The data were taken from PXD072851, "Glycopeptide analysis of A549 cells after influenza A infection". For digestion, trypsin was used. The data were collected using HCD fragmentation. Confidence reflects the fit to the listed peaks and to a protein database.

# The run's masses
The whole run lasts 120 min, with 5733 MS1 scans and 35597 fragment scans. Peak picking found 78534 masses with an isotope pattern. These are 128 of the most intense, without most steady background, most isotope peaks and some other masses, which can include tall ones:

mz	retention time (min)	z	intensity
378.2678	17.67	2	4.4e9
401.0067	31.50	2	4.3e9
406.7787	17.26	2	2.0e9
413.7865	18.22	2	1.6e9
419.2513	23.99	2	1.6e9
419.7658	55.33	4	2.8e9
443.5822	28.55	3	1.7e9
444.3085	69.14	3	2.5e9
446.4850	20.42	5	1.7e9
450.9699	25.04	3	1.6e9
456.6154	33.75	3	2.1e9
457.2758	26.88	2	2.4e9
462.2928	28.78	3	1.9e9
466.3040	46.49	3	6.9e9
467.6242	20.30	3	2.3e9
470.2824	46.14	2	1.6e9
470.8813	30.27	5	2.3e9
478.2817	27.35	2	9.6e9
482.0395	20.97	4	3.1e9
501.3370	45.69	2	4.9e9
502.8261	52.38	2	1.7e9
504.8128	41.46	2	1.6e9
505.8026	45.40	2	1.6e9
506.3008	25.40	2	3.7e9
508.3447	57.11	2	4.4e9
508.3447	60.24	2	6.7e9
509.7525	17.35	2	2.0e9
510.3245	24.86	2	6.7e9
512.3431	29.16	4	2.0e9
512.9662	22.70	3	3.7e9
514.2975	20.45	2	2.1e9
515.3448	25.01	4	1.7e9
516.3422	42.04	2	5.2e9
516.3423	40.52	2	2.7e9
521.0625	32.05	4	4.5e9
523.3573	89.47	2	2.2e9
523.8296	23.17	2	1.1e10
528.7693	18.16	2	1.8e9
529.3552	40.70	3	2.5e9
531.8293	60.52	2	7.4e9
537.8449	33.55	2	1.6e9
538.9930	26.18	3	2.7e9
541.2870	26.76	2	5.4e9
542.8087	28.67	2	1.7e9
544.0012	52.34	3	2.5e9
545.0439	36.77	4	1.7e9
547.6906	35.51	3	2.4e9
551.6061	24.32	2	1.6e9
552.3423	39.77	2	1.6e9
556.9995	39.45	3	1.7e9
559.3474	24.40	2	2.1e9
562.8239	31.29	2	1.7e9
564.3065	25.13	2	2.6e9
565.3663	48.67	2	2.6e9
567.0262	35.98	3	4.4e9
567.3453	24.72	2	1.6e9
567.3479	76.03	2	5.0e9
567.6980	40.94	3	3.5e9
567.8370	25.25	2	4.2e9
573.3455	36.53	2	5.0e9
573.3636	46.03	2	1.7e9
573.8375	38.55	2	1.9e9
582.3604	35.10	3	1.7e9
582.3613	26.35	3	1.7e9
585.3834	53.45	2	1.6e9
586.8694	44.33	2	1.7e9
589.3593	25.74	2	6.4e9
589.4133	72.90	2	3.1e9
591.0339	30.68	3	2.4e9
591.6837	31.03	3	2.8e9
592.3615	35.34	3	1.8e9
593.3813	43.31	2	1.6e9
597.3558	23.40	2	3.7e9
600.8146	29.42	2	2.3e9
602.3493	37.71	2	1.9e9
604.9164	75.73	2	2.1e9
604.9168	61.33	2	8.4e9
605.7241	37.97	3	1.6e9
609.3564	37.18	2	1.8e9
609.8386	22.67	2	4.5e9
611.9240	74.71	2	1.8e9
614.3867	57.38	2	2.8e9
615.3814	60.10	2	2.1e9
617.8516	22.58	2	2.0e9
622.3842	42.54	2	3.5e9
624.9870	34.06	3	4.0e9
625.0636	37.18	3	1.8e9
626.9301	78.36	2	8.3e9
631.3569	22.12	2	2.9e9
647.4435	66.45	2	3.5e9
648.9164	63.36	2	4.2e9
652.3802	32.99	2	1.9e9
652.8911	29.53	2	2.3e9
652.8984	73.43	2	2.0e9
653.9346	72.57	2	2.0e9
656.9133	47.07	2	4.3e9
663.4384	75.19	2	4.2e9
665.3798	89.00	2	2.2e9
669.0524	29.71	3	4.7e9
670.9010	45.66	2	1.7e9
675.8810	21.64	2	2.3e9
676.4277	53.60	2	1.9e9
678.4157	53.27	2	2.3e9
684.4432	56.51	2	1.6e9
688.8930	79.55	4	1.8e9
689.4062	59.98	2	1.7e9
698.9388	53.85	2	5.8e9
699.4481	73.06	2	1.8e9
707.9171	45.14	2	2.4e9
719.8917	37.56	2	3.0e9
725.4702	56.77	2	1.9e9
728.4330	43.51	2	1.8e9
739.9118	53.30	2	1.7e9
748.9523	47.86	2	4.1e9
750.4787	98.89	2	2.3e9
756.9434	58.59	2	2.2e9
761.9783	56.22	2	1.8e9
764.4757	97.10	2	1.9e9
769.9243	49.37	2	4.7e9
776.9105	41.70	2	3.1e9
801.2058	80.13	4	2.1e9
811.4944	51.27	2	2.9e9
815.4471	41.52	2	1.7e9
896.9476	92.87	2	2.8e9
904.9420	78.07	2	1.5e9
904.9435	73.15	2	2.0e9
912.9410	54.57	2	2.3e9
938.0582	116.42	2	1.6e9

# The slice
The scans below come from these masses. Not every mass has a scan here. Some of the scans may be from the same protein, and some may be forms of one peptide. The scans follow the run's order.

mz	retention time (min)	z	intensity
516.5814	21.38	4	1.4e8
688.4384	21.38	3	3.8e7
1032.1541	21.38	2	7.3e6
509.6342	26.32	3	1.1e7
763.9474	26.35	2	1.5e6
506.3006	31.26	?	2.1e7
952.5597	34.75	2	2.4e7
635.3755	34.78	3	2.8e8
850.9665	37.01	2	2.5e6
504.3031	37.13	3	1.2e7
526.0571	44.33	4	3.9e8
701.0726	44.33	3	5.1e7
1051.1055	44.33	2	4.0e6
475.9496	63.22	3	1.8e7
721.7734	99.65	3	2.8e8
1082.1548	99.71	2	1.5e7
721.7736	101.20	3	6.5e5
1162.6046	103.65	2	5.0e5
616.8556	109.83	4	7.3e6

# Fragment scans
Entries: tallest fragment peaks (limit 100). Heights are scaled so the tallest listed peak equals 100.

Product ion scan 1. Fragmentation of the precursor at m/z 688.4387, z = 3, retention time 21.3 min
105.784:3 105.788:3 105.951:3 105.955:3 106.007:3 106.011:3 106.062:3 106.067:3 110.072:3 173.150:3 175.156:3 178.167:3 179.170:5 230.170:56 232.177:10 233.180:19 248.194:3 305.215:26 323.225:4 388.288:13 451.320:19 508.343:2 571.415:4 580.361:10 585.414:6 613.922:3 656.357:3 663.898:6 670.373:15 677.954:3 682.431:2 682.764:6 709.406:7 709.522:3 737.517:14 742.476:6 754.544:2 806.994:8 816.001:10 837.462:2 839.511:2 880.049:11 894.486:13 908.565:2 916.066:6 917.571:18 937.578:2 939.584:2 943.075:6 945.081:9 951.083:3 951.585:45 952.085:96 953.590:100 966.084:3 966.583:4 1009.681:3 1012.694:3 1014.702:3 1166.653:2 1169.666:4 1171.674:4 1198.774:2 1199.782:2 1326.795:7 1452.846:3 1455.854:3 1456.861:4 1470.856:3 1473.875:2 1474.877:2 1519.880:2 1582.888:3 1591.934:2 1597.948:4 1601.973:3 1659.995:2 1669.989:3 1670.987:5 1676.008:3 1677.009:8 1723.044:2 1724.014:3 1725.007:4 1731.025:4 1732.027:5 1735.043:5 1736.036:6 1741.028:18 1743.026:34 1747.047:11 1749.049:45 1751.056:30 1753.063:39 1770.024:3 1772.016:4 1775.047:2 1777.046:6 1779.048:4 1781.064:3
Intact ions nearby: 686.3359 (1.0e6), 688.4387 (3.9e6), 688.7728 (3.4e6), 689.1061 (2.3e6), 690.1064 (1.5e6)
Proposed peptides:
  [TMTpro]-K[TMTpro]K[TMTpro]GQEEK[TMTpro]: very likely
From: PC4 and SFRS1-interacting protein (PSIP1, O75475)
Peaks accounted for: 451.320 (y1), 580.361 (y2), 709.406 (y3), 837.462 (y4), 894.486 (y5), 1326.795 (y6), 663.898 (y6++), 737.517 (b1), 585.414 (b2++), 613.922 (b3++), 677.954 (b4++), 742.476 (b5++), 806.994 (b6++), 709.522 (a1), 682.431 (parent-H2O+++), 682.764 (parent-NH3+++), 305.215 (cleaved tag)

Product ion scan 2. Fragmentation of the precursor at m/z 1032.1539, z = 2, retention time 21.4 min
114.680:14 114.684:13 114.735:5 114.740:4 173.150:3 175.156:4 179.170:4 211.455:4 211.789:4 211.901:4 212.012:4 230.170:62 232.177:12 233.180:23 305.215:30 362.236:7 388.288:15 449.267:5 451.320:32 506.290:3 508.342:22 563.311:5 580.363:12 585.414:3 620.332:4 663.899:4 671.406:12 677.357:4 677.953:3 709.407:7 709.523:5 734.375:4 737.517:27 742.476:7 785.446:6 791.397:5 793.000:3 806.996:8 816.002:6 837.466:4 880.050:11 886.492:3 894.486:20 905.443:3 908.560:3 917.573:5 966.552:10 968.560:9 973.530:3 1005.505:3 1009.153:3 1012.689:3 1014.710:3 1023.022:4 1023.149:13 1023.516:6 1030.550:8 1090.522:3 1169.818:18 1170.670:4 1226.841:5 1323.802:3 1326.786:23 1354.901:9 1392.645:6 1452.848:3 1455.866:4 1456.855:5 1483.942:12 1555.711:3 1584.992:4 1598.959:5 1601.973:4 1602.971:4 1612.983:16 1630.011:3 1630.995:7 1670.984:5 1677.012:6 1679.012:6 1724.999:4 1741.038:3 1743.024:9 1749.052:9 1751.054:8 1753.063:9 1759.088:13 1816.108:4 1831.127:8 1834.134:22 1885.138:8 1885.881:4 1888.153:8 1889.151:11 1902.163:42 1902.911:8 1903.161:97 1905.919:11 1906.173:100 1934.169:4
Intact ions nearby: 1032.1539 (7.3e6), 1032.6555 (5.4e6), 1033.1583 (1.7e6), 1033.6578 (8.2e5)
The same neutral mass as scan 1, in a different charge state and at about the same time. Shared peaks include that scan's b6++, y1, y2, y3, y4, y5, y6 and y6++.
Proposed peptides:
  [TMTpro]-K[TMTpro]K[TMTpro]GQEEK[TMTpro]: near certain
From: PC4 and SFRS1-interacting protein (PSIP1, O75475)
Peaks accounted for: 451.320 (y1), 580.363 (y2), 709.407 (y3), 837.466 (y4), 894.486 (y5), 1326.786 (y6), 663.899 (y6++), 737.517 (b1), 1169.818 (b2), 1226.841 (b3), 1354.901 (b4), 677.953 (b4++), 1483.942 (b5), 742.476 (b5++), 1612.983 (b6), 806.996 (b6++), 709.523 (a1), 1584.992 (a6), 1023.149 (parent-H2O++), 305.215 (cleaved tag)

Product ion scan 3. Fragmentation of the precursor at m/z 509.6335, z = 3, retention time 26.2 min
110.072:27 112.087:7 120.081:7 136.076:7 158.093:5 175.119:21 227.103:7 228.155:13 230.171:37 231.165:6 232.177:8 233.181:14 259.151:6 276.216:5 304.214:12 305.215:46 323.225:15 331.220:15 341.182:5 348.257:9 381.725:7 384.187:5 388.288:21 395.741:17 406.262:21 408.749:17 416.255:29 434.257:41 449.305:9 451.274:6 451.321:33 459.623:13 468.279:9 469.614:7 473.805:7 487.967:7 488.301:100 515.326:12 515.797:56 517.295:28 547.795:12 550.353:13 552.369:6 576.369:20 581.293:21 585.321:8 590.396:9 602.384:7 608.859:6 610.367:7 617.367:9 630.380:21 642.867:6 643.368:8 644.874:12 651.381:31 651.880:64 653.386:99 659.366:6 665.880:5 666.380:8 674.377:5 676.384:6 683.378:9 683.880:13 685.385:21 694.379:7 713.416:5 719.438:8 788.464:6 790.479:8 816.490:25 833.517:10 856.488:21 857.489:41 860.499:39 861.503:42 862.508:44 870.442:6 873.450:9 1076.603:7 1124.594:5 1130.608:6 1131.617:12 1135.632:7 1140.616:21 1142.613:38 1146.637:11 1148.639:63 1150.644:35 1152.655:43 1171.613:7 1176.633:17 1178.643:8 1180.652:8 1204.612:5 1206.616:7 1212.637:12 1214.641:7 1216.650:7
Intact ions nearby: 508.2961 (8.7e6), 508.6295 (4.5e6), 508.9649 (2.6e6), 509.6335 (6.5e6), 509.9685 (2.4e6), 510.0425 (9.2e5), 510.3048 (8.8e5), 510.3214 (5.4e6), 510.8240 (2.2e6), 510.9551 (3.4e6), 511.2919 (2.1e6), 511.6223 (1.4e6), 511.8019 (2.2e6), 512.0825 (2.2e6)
Proposed peptides:
  [TMTpro]-EM[Oxidation]IPERK[TMTpro]: very likely
From: a variant or close relative of Polymerase basic protein 2 (PB2, A0A6G5ZU24, Influenza A virus)
Peaks accounted for: 451.321 (y1), 304.214 (y2++), 833.517 (y4), 473.805 (y5++), 434.257 (b1), 581.293 (b2), 694.379 (b3), 590.396 (y2-NH3), 719.438 (y3-NH3), 816.490 (y4-NH3), 408.749 (y4-NH3++), 1076.603 (y6-NH3), 517.295 (b2-CH4SO), 630.380 (b3-CH4SO), 406.262 (a1), 666.380 (a3), 488.301 (parent-CH4SO+++), 112.087 (Imm-R-NH3), 305.215 (cleaved tag)

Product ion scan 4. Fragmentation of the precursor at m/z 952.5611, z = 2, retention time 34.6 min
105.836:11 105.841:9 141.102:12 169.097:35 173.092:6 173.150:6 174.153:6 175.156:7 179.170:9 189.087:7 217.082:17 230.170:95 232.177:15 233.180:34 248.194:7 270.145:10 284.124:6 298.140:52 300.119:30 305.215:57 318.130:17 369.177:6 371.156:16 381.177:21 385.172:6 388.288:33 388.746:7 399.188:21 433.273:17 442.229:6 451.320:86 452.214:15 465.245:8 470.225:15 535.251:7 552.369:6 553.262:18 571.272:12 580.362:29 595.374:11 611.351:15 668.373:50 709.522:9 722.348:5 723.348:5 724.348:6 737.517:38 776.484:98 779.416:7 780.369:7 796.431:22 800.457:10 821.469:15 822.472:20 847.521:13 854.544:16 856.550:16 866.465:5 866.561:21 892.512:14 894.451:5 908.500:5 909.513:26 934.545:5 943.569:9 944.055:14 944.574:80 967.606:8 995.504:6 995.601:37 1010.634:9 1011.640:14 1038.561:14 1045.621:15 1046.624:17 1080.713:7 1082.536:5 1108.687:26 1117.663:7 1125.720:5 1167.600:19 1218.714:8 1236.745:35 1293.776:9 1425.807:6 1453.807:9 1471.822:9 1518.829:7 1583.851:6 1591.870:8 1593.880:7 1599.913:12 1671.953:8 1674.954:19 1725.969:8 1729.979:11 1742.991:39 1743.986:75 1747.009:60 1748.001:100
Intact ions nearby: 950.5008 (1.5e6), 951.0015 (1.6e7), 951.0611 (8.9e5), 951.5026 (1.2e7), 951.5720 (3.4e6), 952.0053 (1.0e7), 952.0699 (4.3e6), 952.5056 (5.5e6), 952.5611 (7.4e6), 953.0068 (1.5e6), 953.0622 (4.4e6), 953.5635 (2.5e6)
Proposed peptides:
  [TMTpro]-K[TMTpro]EELQGC[Carbamidomethyl]K[TMTpro]: near certain
From: a variant or close relative of Polymerase basic protein 2 (PB2, A0A6G5ZU24, Influenza A virus)
Peaks accounted for: 451.320 (y1), 611.351 (y2), 668.373 (y3), 796.431 (y4), 909.513 (y5), 1038.561 (y6), 1167.600 (y7), 737.517 (b1), 866.561 (b2), 995.601 (b3), 1108.687 (b4), 1236.745 (b5), 1293.776 (b6), 1453.807 (b7), 709.522 (a1), 967.606 (a3), 1425.807 (a7), 305.215 (cleaved tag)
Another precursor seems to contribute: [TMTpro]-QC[Carbamidomethyl]EGITSPEGSK[TMTpro], 2+, precursor 951.00. Ions: 595.374 (y3), 722.348 (b3), 821.469 (y5), 908.500 (y6)

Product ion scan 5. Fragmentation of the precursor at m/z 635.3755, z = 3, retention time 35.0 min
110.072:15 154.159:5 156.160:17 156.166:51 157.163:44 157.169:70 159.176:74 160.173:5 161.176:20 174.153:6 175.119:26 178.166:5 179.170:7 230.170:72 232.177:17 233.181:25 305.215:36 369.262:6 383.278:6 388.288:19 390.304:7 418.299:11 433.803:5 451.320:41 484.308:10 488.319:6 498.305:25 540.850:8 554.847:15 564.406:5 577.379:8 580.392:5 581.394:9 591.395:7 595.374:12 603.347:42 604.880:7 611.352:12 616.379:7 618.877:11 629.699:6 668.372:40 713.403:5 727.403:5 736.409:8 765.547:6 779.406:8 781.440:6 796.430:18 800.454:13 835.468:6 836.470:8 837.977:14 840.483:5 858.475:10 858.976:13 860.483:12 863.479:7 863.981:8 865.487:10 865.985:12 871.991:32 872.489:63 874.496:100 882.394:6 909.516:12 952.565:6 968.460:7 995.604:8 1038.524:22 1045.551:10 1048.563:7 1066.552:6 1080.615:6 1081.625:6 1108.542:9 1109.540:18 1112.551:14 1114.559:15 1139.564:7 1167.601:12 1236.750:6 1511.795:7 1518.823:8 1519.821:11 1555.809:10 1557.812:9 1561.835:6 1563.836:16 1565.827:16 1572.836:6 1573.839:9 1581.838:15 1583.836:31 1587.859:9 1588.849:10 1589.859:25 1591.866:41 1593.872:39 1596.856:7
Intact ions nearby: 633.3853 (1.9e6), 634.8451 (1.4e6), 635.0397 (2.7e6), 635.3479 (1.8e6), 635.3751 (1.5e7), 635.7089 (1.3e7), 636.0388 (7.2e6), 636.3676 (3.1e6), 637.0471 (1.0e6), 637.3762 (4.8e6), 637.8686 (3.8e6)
The same neutral mass as scan 4, at another charge and at about the same time. The peaks in common include scan 4's b3, b5, y1, y2, y3, y4, y5 and y7.
Proposed peptides:
  [TMTpro]-K[TMTpro]EELQGC[Carbamidomethyl]K[TMTpro]: very likely
From: a variant or close relative of Polymerase basic protein 2 (PB2, A0A6G5ZU24, Influenza A virus)
Peaks accounted for: 451.320 (y1), 611.352 (y2), 668.372 (y3), 796.430 (y4), 909.516 (y5), 1167.601 (y7), 369.262 (b1++), 995.604 (b3), 498.305 (b3++), 554.847 (b4++), 1236.750 (b5), 618.877 (b5++), 727.403 (b7++), 779.406 (y4-NH3), 629.699 (parent-NH3+++), 952.565 (parent++), 305.215 (cleaved tag)

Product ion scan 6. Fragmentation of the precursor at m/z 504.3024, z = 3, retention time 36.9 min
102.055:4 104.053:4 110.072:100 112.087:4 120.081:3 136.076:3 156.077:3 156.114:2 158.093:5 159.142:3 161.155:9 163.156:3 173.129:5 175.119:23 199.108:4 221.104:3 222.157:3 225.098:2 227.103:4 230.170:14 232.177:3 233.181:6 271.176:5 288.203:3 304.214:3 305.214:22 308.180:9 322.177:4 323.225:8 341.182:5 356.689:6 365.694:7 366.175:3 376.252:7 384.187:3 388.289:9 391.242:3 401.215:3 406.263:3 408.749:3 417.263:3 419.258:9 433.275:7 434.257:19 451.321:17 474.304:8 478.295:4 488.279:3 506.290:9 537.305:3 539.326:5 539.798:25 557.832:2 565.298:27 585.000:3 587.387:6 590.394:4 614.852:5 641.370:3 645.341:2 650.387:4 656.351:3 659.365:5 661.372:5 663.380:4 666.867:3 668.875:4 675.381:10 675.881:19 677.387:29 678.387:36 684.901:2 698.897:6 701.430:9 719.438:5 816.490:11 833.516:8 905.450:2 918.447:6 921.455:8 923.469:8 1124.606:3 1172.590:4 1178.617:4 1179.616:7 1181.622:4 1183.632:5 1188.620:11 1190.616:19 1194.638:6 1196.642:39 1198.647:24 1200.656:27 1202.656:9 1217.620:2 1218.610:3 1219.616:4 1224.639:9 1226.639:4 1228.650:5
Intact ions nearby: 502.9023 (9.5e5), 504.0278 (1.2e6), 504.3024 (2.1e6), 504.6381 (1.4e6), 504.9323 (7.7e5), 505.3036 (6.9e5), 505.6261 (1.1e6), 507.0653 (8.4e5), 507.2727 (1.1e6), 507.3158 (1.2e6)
Against scan 3, this peptide measures about 15.99 Da lighter. Recurring here: scan 3's b1, y1, y2++ and y4. Shifted by that mass: scan 3's b2 to 565.298, b3 to 678.387.
Proposed peptides:
  [TMTpro]-EMIPERK[TMTpro]: very likely
From: a variant or close relative of Polymerase basic protein 2 (PB2, A0A6G5ZU24, Influenza A virus)
Peaks accounted for: 451.321 (y1), 304.214 (y2++), 833.516 (y4), 417.263 (y4++), 539.326 (y6++), 434.257 (b1), 565.298 (b2), 678.387 (b3), 590.394 (y2-NH3), 719.438 (y3-NH3), 816.490 (y4-NH3), 408.749 (y4-NH3++), 406.263 (a1), 537.305 (a2), 650.387 (a3), 102.055 (Imm-E), 104.053 (Imm-M), 112.087 (Imm-R-NH3), 305.214 (cleaved tag)

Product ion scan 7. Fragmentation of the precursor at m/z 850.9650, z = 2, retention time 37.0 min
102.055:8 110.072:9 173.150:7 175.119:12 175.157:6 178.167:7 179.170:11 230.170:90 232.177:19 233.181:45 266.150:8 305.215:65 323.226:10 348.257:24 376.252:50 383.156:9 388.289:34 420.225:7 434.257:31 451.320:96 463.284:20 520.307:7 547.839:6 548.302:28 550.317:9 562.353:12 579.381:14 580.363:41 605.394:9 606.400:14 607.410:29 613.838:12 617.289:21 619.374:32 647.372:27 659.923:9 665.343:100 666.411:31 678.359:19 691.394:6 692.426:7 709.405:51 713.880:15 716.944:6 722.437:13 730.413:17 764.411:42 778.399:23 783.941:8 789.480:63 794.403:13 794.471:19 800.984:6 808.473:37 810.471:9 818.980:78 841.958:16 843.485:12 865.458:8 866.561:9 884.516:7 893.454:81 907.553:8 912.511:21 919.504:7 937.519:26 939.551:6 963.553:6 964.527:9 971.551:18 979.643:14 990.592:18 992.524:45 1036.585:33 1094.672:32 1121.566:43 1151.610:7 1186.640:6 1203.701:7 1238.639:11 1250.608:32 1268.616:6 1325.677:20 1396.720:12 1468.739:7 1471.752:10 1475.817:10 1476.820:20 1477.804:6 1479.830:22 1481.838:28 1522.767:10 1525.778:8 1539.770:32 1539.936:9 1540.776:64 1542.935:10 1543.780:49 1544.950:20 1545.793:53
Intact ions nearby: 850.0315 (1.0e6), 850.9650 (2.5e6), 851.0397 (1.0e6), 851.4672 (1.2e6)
Proposed peptides:
  [TMTpro]-ASSDVEVEEK[TMTpro]: near certain
From: PC4 and SFRS1-interacting protein (PSIP1, O75475)
Peaks accounted for: 451.320 (y1), 580.363 (y2), 709.405 (y3), 808.473 (y4), 937.519 (y5), 1036.585 (y6), 1151.610 (y7), 1238.639 (y8), 1325.677 (y9), 376.252 (b1), 463.284 (b2), 550.317 (b3), 665.343 (b4), 764.411 (b5), 893.454 (b6), 992.524 (b7), 1121.566 (b8), 1250.608 (b9), 562.353 (y2-H2O), 691.394 (y3-H2O), 919.504 (y5-H2O), 348.257 (a1), 865.458 (a6), 964.527 (a7), 841.958 (parent-H2O++), 102.055 (Imm-E), 305.215 (cleaved tag)

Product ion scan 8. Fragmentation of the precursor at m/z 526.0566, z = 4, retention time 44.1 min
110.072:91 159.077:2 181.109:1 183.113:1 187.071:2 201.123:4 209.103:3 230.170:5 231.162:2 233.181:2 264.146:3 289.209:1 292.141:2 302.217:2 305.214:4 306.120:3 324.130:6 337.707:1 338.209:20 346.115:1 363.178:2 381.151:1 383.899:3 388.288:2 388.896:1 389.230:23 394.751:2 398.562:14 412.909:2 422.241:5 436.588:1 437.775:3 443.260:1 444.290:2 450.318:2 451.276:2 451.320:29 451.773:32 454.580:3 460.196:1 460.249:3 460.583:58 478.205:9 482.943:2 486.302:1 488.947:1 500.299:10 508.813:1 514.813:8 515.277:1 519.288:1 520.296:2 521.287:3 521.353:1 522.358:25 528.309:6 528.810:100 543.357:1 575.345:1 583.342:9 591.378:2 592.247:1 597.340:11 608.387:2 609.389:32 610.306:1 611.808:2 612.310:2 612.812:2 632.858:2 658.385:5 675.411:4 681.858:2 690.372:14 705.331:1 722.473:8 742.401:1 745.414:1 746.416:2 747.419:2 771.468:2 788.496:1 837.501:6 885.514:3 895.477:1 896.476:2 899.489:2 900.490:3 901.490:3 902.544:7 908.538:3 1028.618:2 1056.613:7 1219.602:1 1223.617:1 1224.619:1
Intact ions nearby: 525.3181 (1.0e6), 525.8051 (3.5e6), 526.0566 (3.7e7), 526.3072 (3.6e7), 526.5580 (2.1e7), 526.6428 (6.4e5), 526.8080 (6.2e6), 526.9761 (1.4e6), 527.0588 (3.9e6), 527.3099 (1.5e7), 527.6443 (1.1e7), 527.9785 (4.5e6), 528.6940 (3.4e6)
Proposed peptides:
  [TMTpro]-RVDINPGHADLSAK[TMTpro]: toss-up
  [TMTpro]-RVDLNPGHADLSAK[TMTpro]: long shot
The sequence fits with Ile and with Leu.
From: Polymerase basic protein 2 (PB2, A0A6G5ZU24, Influenza A virus)
Peaks accounted for under the best match: 451.320 (y1), 522.358 (y2), 609.389 (y3), 722.473 (y4), 837.501 (y5), 908.538 (y6), 231.162 (b1++), 675.411 (b3), 338.209 (b3++), 788.496 (b4), 394.751 (b4++), 902.544 (b5), 451.773 (b5++), 500.299 (b6++), 1056.613 (b7), 528.810 (b7++), 597.340 (b8++), 398.562 (b8+++), 632.858 (b9++), 422.241 (b9+++), 690.372 (b10++), 460.583 (b10+++), 591.378 (y3-H2O), 543.357 (b2-NH3), 658.385 (b3-NH3), 771.468 (b4-NH3), 885.514 (b5-NH3), 443.260 (b5-NH3++), 520.296 (b7-NH3++), 681.858 (b10-NH3++), 1028.618 (a7), 159.077 (int. SA), 181.109 (int. HA-CO), 183.113 (int. LS-H2O), 187.071 (int. AD), 201.123 (int. LS), 209.103 (int. HA), 292.141 (int. PGH), 324.130 (int. HAD), 363.178 (int. PGHA), 381.151 (int. GHAD), 478.205 (int. PGHAD), 110.072 (Imm-H), 305.214 (cleaved tag)

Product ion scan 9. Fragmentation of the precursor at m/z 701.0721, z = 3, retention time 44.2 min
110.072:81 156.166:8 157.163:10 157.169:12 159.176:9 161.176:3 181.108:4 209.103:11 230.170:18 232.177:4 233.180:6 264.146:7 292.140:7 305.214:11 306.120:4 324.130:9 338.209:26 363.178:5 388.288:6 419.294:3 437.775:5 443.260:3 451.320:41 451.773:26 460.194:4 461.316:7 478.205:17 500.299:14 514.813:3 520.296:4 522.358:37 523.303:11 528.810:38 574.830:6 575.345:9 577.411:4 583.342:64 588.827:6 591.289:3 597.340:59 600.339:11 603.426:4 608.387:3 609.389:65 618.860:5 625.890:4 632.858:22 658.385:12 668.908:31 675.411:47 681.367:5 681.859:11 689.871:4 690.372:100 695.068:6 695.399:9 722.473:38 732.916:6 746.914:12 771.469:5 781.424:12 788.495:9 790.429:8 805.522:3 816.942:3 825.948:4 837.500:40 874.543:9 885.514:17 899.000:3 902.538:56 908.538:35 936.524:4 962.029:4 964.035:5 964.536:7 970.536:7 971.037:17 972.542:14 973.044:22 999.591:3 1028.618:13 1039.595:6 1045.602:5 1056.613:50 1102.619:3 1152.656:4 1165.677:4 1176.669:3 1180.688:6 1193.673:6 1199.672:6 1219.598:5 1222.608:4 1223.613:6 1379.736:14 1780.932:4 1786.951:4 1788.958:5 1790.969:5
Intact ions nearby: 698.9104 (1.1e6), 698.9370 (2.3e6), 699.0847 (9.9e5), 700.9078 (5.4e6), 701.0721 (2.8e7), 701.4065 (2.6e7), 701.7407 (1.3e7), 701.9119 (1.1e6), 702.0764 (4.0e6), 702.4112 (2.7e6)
Proposed peptides:
  [TMTpro]-RVDINPGHADLSAK[TMTpro]: toss-up
  [TMTpro]-RVDLNPGHADLSAK[TMTpro]: long shot
The sequence fits with Ile and with Leu.
From: Polymerase basic protein 2 (PB2, A0A6G5ZU24, Influenza A virus)
Peaks accounted for under the best match: 451.320 (y1), 522.358 (y2), 609.389 (y3), 722.473 (y4), 837.500 (y5), 908.538 (y6), 1045.602 (y7), 523.303 (y7++), 1102.619 (y8), 1199.672 (y9), 600.339 (y9++), 461.316 (b1), 675.411 (b3), 338.209 (b3++), 788.495 (b4), 902.538 (b5), 451.773 (b5++), 999.591 (b6), 500.299 (b6++), 1056.613 (b7), 528.810 (b7++), 1193.673 (b8), 597.340 (b8++), 632.858 (b9++), 1379.736 (b10), 690.372 (b10++), 746.914 (b11++), 790.429 (b12++), 825.948 (b13++), 658.385 (b3-NH3), 771.469 (b4-NH3), 885.514 (b5-NH3), 443.260 (b5-NH3++), 1039.595 (b7-NH3), 520.296 (b7-NH3++), 588.827 (b8-NH3++), 681.367 (b10-H2O++), 681.859 (b10-NH3++), 781.424 (b12-H2O++), 816.942 (b13-H2O++), 874.543 (a5), 1028.618 (a7), 1165.677 (a8), 695.068 (parent-H2O+++), 695.399 (parent-NH3+++), 181.108 (int. HA-CO), 209.103 (int. HA), 292.140 (int. PGH), 324.130 (int. HAD), 363.178 (int. PGHA), 478.205 (int. PGHAD), 591.289 (int. PGHADL), 110.072 (Imm-H), 305.214 (cleaved tag)

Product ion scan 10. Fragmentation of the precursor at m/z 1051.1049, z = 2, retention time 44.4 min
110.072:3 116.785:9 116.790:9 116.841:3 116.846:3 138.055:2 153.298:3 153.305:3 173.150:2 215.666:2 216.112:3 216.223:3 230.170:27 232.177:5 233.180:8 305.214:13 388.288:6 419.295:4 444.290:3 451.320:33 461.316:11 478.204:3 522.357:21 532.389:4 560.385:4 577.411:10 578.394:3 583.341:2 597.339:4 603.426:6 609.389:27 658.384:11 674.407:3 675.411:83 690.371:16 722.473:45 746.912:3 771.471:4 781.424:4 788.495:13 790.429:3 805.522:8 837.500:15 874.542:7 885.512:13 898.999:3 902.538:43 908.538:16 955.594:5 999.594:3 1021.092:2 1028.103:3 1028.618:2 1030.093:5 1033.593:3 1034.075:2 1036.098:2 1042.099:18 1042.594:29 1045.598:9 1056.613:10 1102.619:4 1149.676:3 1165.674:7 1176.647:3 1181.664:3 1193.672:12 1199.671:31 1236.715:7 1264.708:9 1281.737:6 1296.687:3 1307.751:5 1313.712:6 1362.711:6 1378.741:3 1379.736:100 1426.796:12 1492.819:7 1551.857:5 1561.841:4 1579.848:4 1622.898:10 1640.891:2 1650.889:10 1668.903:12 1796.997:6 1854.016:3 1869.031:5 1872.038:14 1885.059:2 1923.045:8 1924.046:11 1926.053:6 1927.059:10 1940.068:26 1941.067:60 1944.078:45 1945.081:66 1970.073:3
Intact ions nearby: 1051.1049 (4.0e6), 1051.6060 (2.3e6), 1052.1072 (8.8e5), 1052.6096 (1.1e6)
Proposed peptides:
  [TMTpro]-RVDINPGHADLSAK[TMTpro]: toss-up
  [TMTpro]-RVDLNPGHADLSAK[TMTpro]: long shot
The sequence fits with Ile and with Leu.
From: Polymerase basic protein 2 (PB2, A0A6G5ZU24, Influenza A virus)
Peaks accounted for under the best match: 451.320 (y1), 522.357 (y2), 609.389 (y3), 722.473 (y4), 837.500 (y5), 908.538 (y6), 1045.598 (y7), 1102.619 (y8), 1199.671 (y9), 1313.712 (y10), 1426.796 (y11), 1640.891 (y13), 461.316 (b1), 560.385 (b2), 675.411 (b3), 788.495 (b4), 902.538 (b5), 999.594 (b6), 1056.613 (b7), 1193.672 (b8), 597.339 (b8++), 1264.708 (b9), 1379.736 (b10), 690.371 (b10++), 1492.819 (b11), 746.912 (b11++), 1579.848 (b12), 790.429 (b12++), 1650.889 (b13), 1181.664 (y9-H2O), 1296.687 (y10-NH3), 658.384 (b3-NH3), 771.471 (b4-NH3), 885.512 (b5-NH3), 1176.647 (b8-NH3), 1362.711 (b10-NH3), 1561.841 (b12-H2O), 781.424 (b12-H2O++), 532.389 (a2), 874.542 (a5), 1028.618 (a7), 1165.674 (a8), 1236.715 (a9), 1551.857 (a12), 1622.898 (a13), 1042.099 (parent-H2O++), 1042.594 (parent-NH3++), 478.204 (int. PGHAD), 110.072 (Imm-H), 305.214 (cleaved tag)

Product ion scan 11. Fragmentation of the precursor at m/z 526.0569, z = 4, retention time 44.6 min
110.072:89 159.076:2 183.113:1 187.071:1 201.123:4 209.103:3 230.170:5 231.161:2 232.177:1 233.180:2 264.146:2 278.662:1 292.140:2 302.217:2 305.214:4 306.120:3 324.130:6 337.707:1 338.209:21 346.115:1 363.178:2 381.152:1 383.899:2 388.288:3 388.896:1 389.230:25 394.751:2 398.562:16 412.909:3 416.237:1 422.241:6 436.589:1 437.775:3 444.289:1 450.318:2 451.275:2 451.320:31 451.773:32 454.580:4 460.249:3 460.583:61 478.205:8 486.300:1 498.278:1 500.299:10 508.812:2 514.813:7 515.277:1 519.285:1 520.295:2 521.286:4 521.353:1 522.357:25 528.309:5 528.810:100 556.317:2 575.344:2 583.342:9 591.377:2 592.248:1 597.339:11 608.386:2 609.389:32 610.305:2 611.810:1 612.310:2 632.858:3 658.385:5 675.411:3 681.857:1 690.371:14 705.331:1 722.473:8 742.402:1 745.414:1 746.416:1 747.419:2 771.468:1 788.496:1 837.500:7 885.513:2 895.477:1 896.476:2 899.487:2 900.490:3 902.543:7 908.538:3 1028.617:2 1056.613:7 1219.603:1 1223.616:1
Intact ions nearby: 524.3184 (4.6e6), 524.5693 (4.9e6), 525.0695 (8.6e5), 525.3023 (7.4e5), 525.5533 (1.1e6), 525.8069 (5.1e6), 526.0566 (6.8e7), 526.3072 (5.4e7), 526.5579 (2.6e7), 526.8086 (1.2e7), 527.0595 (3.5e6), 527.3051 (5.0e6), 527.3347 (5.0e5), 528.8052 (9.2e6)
Proposed peptides:
  [TMTpro]-RVDINPGHADLSAK[TMTpro]: toss-up
  [TMTpro]-RVDLNPGHADLSAK[TMTpro]: long shot
The sequence fits with Ile and with Leu.
From: Polymerase basic protein 2 (PB2, A0A6G5ZU24, Influenza A virus)
Peaks accounted for under the best match: 451.320 (y1), 522.357 (y2), 609.389 (y3), 722.473 (y4), 837.500 (y5), 908.538 (y6), 231.161 (b1++), 675.411 (b3), 338.209 (b3++), 788.496 (b4), 394.751 (b4++), 902.543 (b5), 451.773 (b5++), 500.299 (b6++), 1056.613 (b7), 528.810 (b7++), 597.339 (b8++), 398.562 (b8+++), 632.858 (b9++), 422.241 (b9+++), 690.371 (b10++), 460.583 (b10+++), 498.278 (b11+++), 591.377 (y3-H2O), 658.385 (b3-NH3), 771.468 (b4-NH3), 885.513 (b5-NH3), 520.295 (b7-NH3++), 681.857 (b10-NH3++), 1028.617 (a7), 159.076 (int. SA), 183.113 (int. LS-H2O), 187.071 (int. AD), 201.123 (int. LS), 209.103 (int. HA), 292.140 (int. PGH), 324.130 (int. HAD), 363.178 (int. PGHA), 381.152 (int. GHAD), 478.205 (int. PGHAD), 110.072 (Imm-H), 305.214 (cleaved tag)

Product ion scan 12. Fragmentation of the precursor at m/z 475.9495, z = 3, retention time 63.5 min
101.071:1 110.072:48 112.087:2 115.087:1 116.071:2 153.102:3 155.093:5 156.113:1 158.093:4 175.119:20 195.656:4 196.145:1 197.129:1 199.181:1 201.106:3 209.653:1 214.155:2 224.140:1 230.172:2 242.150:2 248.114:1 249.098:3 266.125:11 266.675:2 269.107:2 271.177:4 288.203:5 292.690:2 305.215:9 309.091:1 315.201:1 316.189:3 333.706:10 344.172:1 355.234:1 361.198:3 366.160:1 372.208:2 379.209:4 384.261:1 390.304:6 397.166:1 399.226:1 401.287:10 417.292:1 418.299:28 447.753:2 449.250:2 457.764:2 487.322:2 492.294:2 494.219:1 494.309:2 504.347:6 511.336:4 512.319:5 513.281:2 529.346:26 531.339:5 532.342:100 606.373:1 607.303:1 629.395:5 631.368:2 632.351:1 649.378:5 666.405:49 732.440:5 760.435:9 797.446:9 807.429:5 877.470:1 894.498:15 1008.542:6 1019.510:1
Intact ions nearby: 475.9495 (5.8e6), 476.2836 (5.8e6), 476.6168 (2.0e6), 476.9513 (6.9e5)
Proposed peptides:
  [TMTpro]-LNPMHQLLR: near certain
From: Polymerase basic protein 2 (PB2, A0A6G5ZU24, Influenza A virus)
Peaks accounted for: 175.119 (y1), 288.203 (y2), 401.287 (y3), 529.346 (y4), 666.405 (y5), 333.706 (y5++), 797.446 (y6), 399.226 (y6++), 894.498 (y7), 447.753 (y7++), 1008.542 (y8), 418.299 (b1), 532.342 (b2), 629.395 (b3), 760.435 (b4), 449.250 (b5++), 513.281 (b6++), 158.093 (y1-NH3), 271.177 (y2-NH3), 384.261 (y3-NH3), 511.336 (y4-H2O), 512.319 (y4-NH3), 649.378 (y5-NH3), 877.470 (y7-NH3), 390.304 (a1), 504.347 (a2), 732.440 (a4), 214.155 (int. QL-CO), 242.150 (int. QL), 266.125 (int. HQ), 269.107 (int. MH), 355.234 (int. QLL), 366.160 (int. PMH), 379.209 (int. HQL), 397.166 (int. MHQ), 492.294 (int. HQLL), 494.219 (int. PMHQ), 607.303 (int. PMHQL), 101.071 (Imm-Q), 110.072 (Imm-H), 112.087 (Imm-R-NH3), 305.215 (cleaved tag)

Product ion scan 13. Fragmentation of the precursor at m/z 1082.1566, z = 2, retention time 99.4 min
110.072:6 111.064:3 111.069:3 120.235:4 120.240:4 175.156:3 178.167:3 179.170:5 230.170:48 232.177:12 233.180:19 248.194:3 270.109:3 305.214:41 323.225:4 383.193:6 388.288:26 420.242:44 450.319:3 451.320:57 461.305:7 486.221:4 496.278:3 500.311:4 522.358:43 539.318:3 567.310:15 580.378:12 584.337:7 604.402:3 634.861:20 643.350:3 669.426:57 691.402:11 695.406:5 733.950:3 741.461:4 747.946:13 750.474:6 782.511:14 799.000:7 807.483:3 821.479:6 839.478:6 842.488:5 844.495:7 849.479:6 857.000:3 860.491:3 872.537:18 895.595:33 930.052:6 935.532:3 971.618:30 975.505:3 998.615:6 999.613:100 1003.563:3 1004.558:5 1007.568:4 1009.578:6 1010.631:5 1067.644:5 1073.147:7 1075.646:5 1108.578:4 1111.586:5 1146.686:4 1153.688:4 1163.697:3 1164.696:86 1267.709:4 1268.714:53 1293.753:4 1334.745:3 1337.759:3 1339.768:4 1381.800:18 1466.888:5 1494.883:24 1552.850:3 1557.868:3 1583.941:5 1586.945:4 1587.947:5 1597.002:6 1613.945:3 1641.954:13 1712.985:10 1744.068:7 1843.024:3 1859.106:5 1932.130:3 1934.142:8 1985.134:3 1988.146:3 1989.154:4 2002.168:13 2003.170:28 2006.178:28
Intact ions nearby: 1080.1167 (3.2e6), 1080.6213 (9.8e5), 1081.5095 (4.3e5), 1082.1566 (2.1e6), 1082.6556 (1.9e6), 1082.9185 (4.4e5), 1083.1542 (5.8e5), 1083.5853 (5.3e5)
Proposed peptides:
  [TMTpro]-DFK[TMTpro]PGDLIFAK[TMTpro]: near certain
From: PC4 and SFRS1-interacting protein (PSIP1, O75475)
Peaks accounted for: 451.320 (y1), 522.358 (y2), 669.426 (y3), 782.511 (y4), 895.595 (y5), 1010.631 (y6), 1067.644 (y7), 1164.696 (y8), 1597.002 (y9), 799.000 (y9++), 1744.068 (y10), 872.537 (y10++), 420.242 (b1), 567.310 (b2), 999.613 (b3), 1153.688 (b5), 1268.714 (b6), 634.861 (b6++), 1381.800 (b7), 691.402 (b7++), 1494.883 (b8), 747.946 (b8++), 1641.954 (b9), 821.479 (b9++), 1712.985 (b10), 857.000 (b10++), 1146.686 (y8-H2O), 539.318 (a2), 971.618 (a3), 1466.888 (a8), 1073.147 (parent-H2O++), 270.109 (int. PGD), 383.193 (int. PGDL), 496.278 (int. PGDLI), 580.378 (int. FK[TMTpro]), 643.350 (int. PGDLIF), 305.214 (cleaved tag)

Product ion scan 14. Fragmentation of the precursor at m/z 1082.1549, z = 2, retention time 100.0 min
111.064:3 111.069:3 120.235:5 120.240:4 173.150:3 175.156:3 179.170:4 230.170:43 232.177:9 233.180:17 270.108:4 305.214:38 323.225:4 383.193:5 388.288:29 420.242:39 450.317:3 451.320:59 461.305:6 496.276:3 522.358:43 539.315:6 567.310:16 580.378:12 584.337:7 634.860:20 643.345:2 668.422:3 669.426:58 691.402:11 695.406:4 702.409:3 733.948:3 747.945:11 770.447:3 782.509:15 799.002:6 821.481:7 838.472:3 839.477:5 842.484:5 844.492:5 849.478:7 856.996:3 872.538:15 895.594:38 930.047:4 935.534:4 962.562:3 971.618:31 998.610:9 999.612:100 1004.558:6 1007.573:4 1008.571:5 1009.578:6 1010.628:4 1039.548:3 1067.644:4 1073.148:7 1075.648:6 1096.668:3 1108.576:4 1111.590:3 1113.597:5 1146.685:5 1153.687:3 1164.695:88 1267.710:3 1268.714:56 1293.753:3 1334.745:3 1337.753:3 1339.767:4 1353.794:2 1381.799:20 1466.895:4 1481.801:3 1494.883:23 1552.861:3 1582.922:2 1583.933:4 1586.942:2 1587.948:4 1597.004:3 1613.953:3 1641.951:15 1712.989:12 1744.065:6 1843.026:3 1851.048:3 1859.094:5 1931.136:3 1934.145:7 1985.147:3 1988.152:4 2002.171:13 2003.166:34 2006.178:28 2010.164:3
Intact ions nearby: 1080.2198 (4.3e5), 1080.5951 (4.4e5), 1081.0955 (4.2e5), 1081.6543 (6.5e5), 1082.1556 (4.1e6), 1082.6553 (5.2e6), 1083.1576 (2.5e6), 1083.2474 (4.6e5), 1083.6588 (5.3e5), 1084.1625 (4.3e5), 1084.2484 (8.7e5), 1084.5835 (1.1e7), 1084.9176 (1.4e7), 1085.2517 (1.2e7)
Same precursor as scan 13. The peaks in common include scan 13's y5, y6, y7, y8, y9, y9++, y10 and y10++.
Proposed peptides:
  [TMTpro]-DFK[TMTpro]PGDLIFAK[TMTpro]: near certain
From: PC4 and SFRS1-interacting protein (PSIP1, O75475)
Peaks accounted for: 451.320 (y1), 522.358 (y2), 669.426 (y3), 782.509 (y4), 895.594 (y5), 1010.628 (y6), 1067.644 (y7), 1164.695 (y8), 1597.004 (y9), 799.002 (y9++), 1744.065 (y10), 872.538 (y10++), 420.242 (b1), 567.310 (b2), 999.612 (b3), 1096.668 (b4), 1153.687 (b5), 1268.714 (b6), 634.860 (b6++), 1381.799 (b7), 691.402 (b7++), 1494.883 (b8), 747.945 (b8++), 1641.951 (b9), 821.481 (b9++), 1712.989 (b10), 856.996 (b10++), 1146.685 (y8-H2O), 539.315 (a2), 971.618 (a3), 1466.895 (a8), 1613.953 (a9), 1073.148 (parent-H2O++), 270.108 (int. PGD), 383.193 (int. PGDL), 496.276 (int. PGDLI), 580.378 (int. FK[TMTpro]), 643.345 (int. PGDLIF), 702.409 (int. K[TMTpro]PGD), 305.214 (cleaved tag)

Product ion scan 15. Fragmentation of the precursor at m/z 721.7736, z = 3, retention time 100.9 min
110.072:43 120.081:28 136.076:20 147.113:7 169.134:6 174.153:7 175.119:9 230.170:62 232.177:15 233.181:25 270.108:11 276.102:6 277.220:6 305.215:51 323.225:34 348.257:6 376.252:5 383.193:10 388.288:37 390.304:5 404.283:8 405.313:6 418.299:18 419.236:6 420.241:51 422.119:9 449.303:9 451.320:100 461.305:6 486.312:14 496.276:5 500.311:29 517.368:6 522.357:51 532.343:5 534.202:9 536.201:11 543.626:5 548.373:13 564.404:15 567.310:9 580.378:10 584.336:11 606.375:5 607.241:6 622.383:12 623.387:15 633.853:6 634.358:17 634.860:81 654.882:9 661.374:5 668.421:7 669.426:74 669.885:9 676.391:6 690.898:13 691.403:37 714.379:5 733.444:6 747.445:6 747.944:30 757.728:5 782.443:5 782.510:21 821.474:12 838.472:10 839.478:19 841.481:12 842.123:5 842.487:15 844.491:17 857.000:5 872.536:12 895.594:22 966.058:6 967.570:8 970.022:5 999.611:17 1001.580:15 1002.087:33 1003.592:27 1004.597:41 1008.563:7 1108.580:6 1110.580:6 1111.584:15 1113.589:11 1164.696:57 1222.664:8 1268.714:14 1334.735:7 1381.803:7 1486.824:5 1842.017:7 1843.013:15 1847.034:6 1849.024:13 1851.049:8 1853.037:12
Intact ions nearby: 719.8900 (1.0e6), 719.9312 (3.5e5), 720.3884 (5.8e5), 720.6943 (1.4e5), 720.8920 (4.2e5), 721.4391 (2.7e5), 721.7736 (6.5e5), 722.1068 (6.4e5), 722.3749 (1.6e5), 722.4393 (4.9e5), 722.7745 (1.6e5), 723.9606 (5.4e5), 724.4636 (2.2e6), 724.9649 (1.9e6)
Same neutral mass as scan 13, at another charge. Shared peaks include scan 13's b10++, y1, y2, y3, y4, y5, y8 and y10++.
Proposed peptides:
  [TMTpro]-DFK[TMTpro]PGDLIFAK[TMTpro]: near certain
From: PC4 and SFRS1-interacting protein (PSIP1, O75475)
Peaks accounted for: 451.320 (y1), 522.357 (y2), 669.426 (y3), 782.510 (y4), 895.594 (y5), 1164.696 (y8), 872.536 (y10++), 420.241 (b1), 567.310 (b2), 999.611 (b3), 500.311 (b3++), 1268.714 (b6), 634.860 (b6++), 1381.803 (b7), 691.403 (b7++), 747.944 (b8++), 821.474 (b9++), 857.000 (b10++), 270.108 (int. PGD), 383.193 (int. PGDL), 496.276 (int. PGDLI), 120.081 (Imm-F), 305.215 (cleaved tag)

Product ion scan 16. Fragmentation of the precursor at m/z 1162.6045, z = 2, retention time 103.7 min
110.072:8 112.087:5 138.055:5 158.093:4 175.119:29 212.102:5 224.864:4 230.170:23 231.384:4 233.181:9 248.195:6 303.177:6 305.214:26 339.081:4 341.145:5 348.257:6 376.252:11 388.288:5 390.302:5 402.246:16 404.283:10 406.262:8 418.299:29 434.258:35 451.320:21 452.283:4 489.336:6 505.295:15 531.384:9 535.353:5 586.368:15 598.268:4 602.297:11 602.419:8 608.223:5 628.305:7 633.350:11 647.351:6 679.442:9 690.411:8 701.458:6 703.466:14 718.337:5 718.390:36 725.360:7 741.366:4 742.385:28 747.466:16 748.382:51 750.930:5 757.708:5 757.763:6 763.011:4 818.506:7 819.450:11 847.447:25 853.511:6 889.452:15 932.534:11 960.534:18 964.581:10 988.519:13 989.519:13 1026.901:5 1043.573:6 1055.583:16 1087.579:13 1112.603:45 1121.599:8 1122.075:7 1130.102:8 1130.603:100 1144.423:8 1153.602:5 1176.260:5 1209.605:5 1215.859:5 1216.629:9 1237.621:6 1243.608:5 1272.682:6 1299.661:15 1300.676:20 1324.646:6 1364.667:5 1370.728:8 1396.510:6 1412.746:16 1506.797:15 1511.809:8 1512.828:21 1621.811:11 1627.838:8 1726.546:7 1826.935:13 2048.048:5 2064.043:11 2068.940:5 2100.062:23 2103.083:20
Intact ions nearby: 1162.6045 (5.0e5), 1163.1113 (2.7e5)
Proposed peptides:
  [TMTpro]-EAQDVIM[Oxidation]EVVFPNEVGAR as its M+1 isotope: near certain
From: Polymerase basic protein 2 (PB2, A0A6G5ZU24, Influenza A virus)
Peaks accounted for: 175.119 (y1), 303.177 (y3), 402.246 (y4), 742.385 (y7), 889.452 (y8), 988.519 (y9), 1087.579 (y10), 1216.629 (y11), 434.258 (b1), 505.295 (b2), 633.350 (b3), 748.382 (b4), 847.447 (b5), 960.534 (b6), 158.093 (y1-NH3), 628.305 (y6-NH3), 725.360 (y7-NH3), 1299.661 (y12-CH4SO), 1412.746 (y13-CH4SO), 1043.573 (b7-CH4SO), 406.262 (a1), 819.450 (a5), 932.534 (a6), 1130.102 (parent-CH4SO++), 1153.602 (parent-NH3++), 341.145 (int. PNE), 112.087 (Imm-R-NH3), 305.214 (cleaved tag), 989.519 (y9 iso1), 1130.603 (parent-CH4SO++ iso1), 1300.676 (y12-CH4SO iso1)

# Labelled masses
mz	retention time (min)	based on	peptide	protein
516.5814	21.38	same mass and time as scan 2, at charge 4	[TMTpro]-K[TMTpro]K[TMTpro]GQEEK[TMTpro]	PSIP1
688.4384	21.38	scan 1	[TMTpro]-K[TMTpro]K[TMTpro]GQEEK[TMTpro]	PSIP1
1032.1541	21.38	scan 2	[TMTpro]-K[TMTpro]K[TMTpro]GQEEK[TMTpro]	PSIP1
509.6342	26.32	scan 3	[TMTpro]-EM[Oxidation]IPERK[TMTpro]	a variant or close relative of PB2
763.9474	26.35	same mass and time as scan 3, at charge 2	[TMTpro]-EM[Oxidation]IPERK[TMTpro]	a variant or close relative of PB2
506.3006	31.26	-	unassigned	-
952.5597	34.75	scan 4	[TMTpro]-K[TMTpro]EELQGC[Carbamidomethyl]K[TMTpro]	a variant or close relative of PB2
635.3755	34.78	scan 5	[TMTpro]-K[TMTpro]EELQGC[Carbamidomethyl]K[TMTpro]	a variant or close relative of PB2
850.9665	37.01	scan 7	[TMTpro]-ASSDVEVEEK[TMTpro]	PSIP1
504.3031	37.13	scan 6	[TMTpro]-EMIPERK[TMTpro]	a variant or close relative of PB2
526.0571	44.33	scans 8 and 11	[TMTpro]-RVDINPGHADLSAK[TMTpro] (I or L uncertain)	PB2
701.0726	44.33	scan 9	[TMTpro]-RVDINPGHADLSAK[TMTpro] (I or L uncertain)	PB2
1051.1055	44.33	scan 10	[TMTpro]-RVDINPGHADLSAK[TMTpro] (I or L uncertain)	PB2
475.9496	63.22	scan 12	[TMTpro]-LNPMHQLLR	PB2
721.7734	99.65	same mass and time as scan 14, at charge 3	[TMTpro]-DFK[TMTpro]PGDLIFAK[TMTpro]	PSIP1
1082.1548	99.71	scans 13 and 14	[TMTpro]-DFK[TMTpro]PGDLIFAK[TMTpro]	PSIP1
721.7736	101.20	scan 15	[TMTpro]-DFK[TMTpro]PGDLIFAK[TMTpro]	PSIP1
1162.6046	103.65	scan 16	[TMTpro]-EAQDVIM[Oxidation]EVVFPNEVGAR as its M+1 isotope	PB2
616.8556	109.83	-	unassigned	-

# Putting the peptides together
- Scans 1, 2, 7, 13, 14 and 15: 3 peptides of PC4 and SFRS1-interacting protein (PSIP1, O75475). These scans cover residues 4-14, 104-113 and 219-225 of its 530 residues.
- Scans 3, 4, 5, 6, 8, 9, 10, 11, 12 and 16: 5 peptides of Polymerase basic protein 2 (PB2, A0A6G5ZU24, Influenza A virus) or of its close relatives.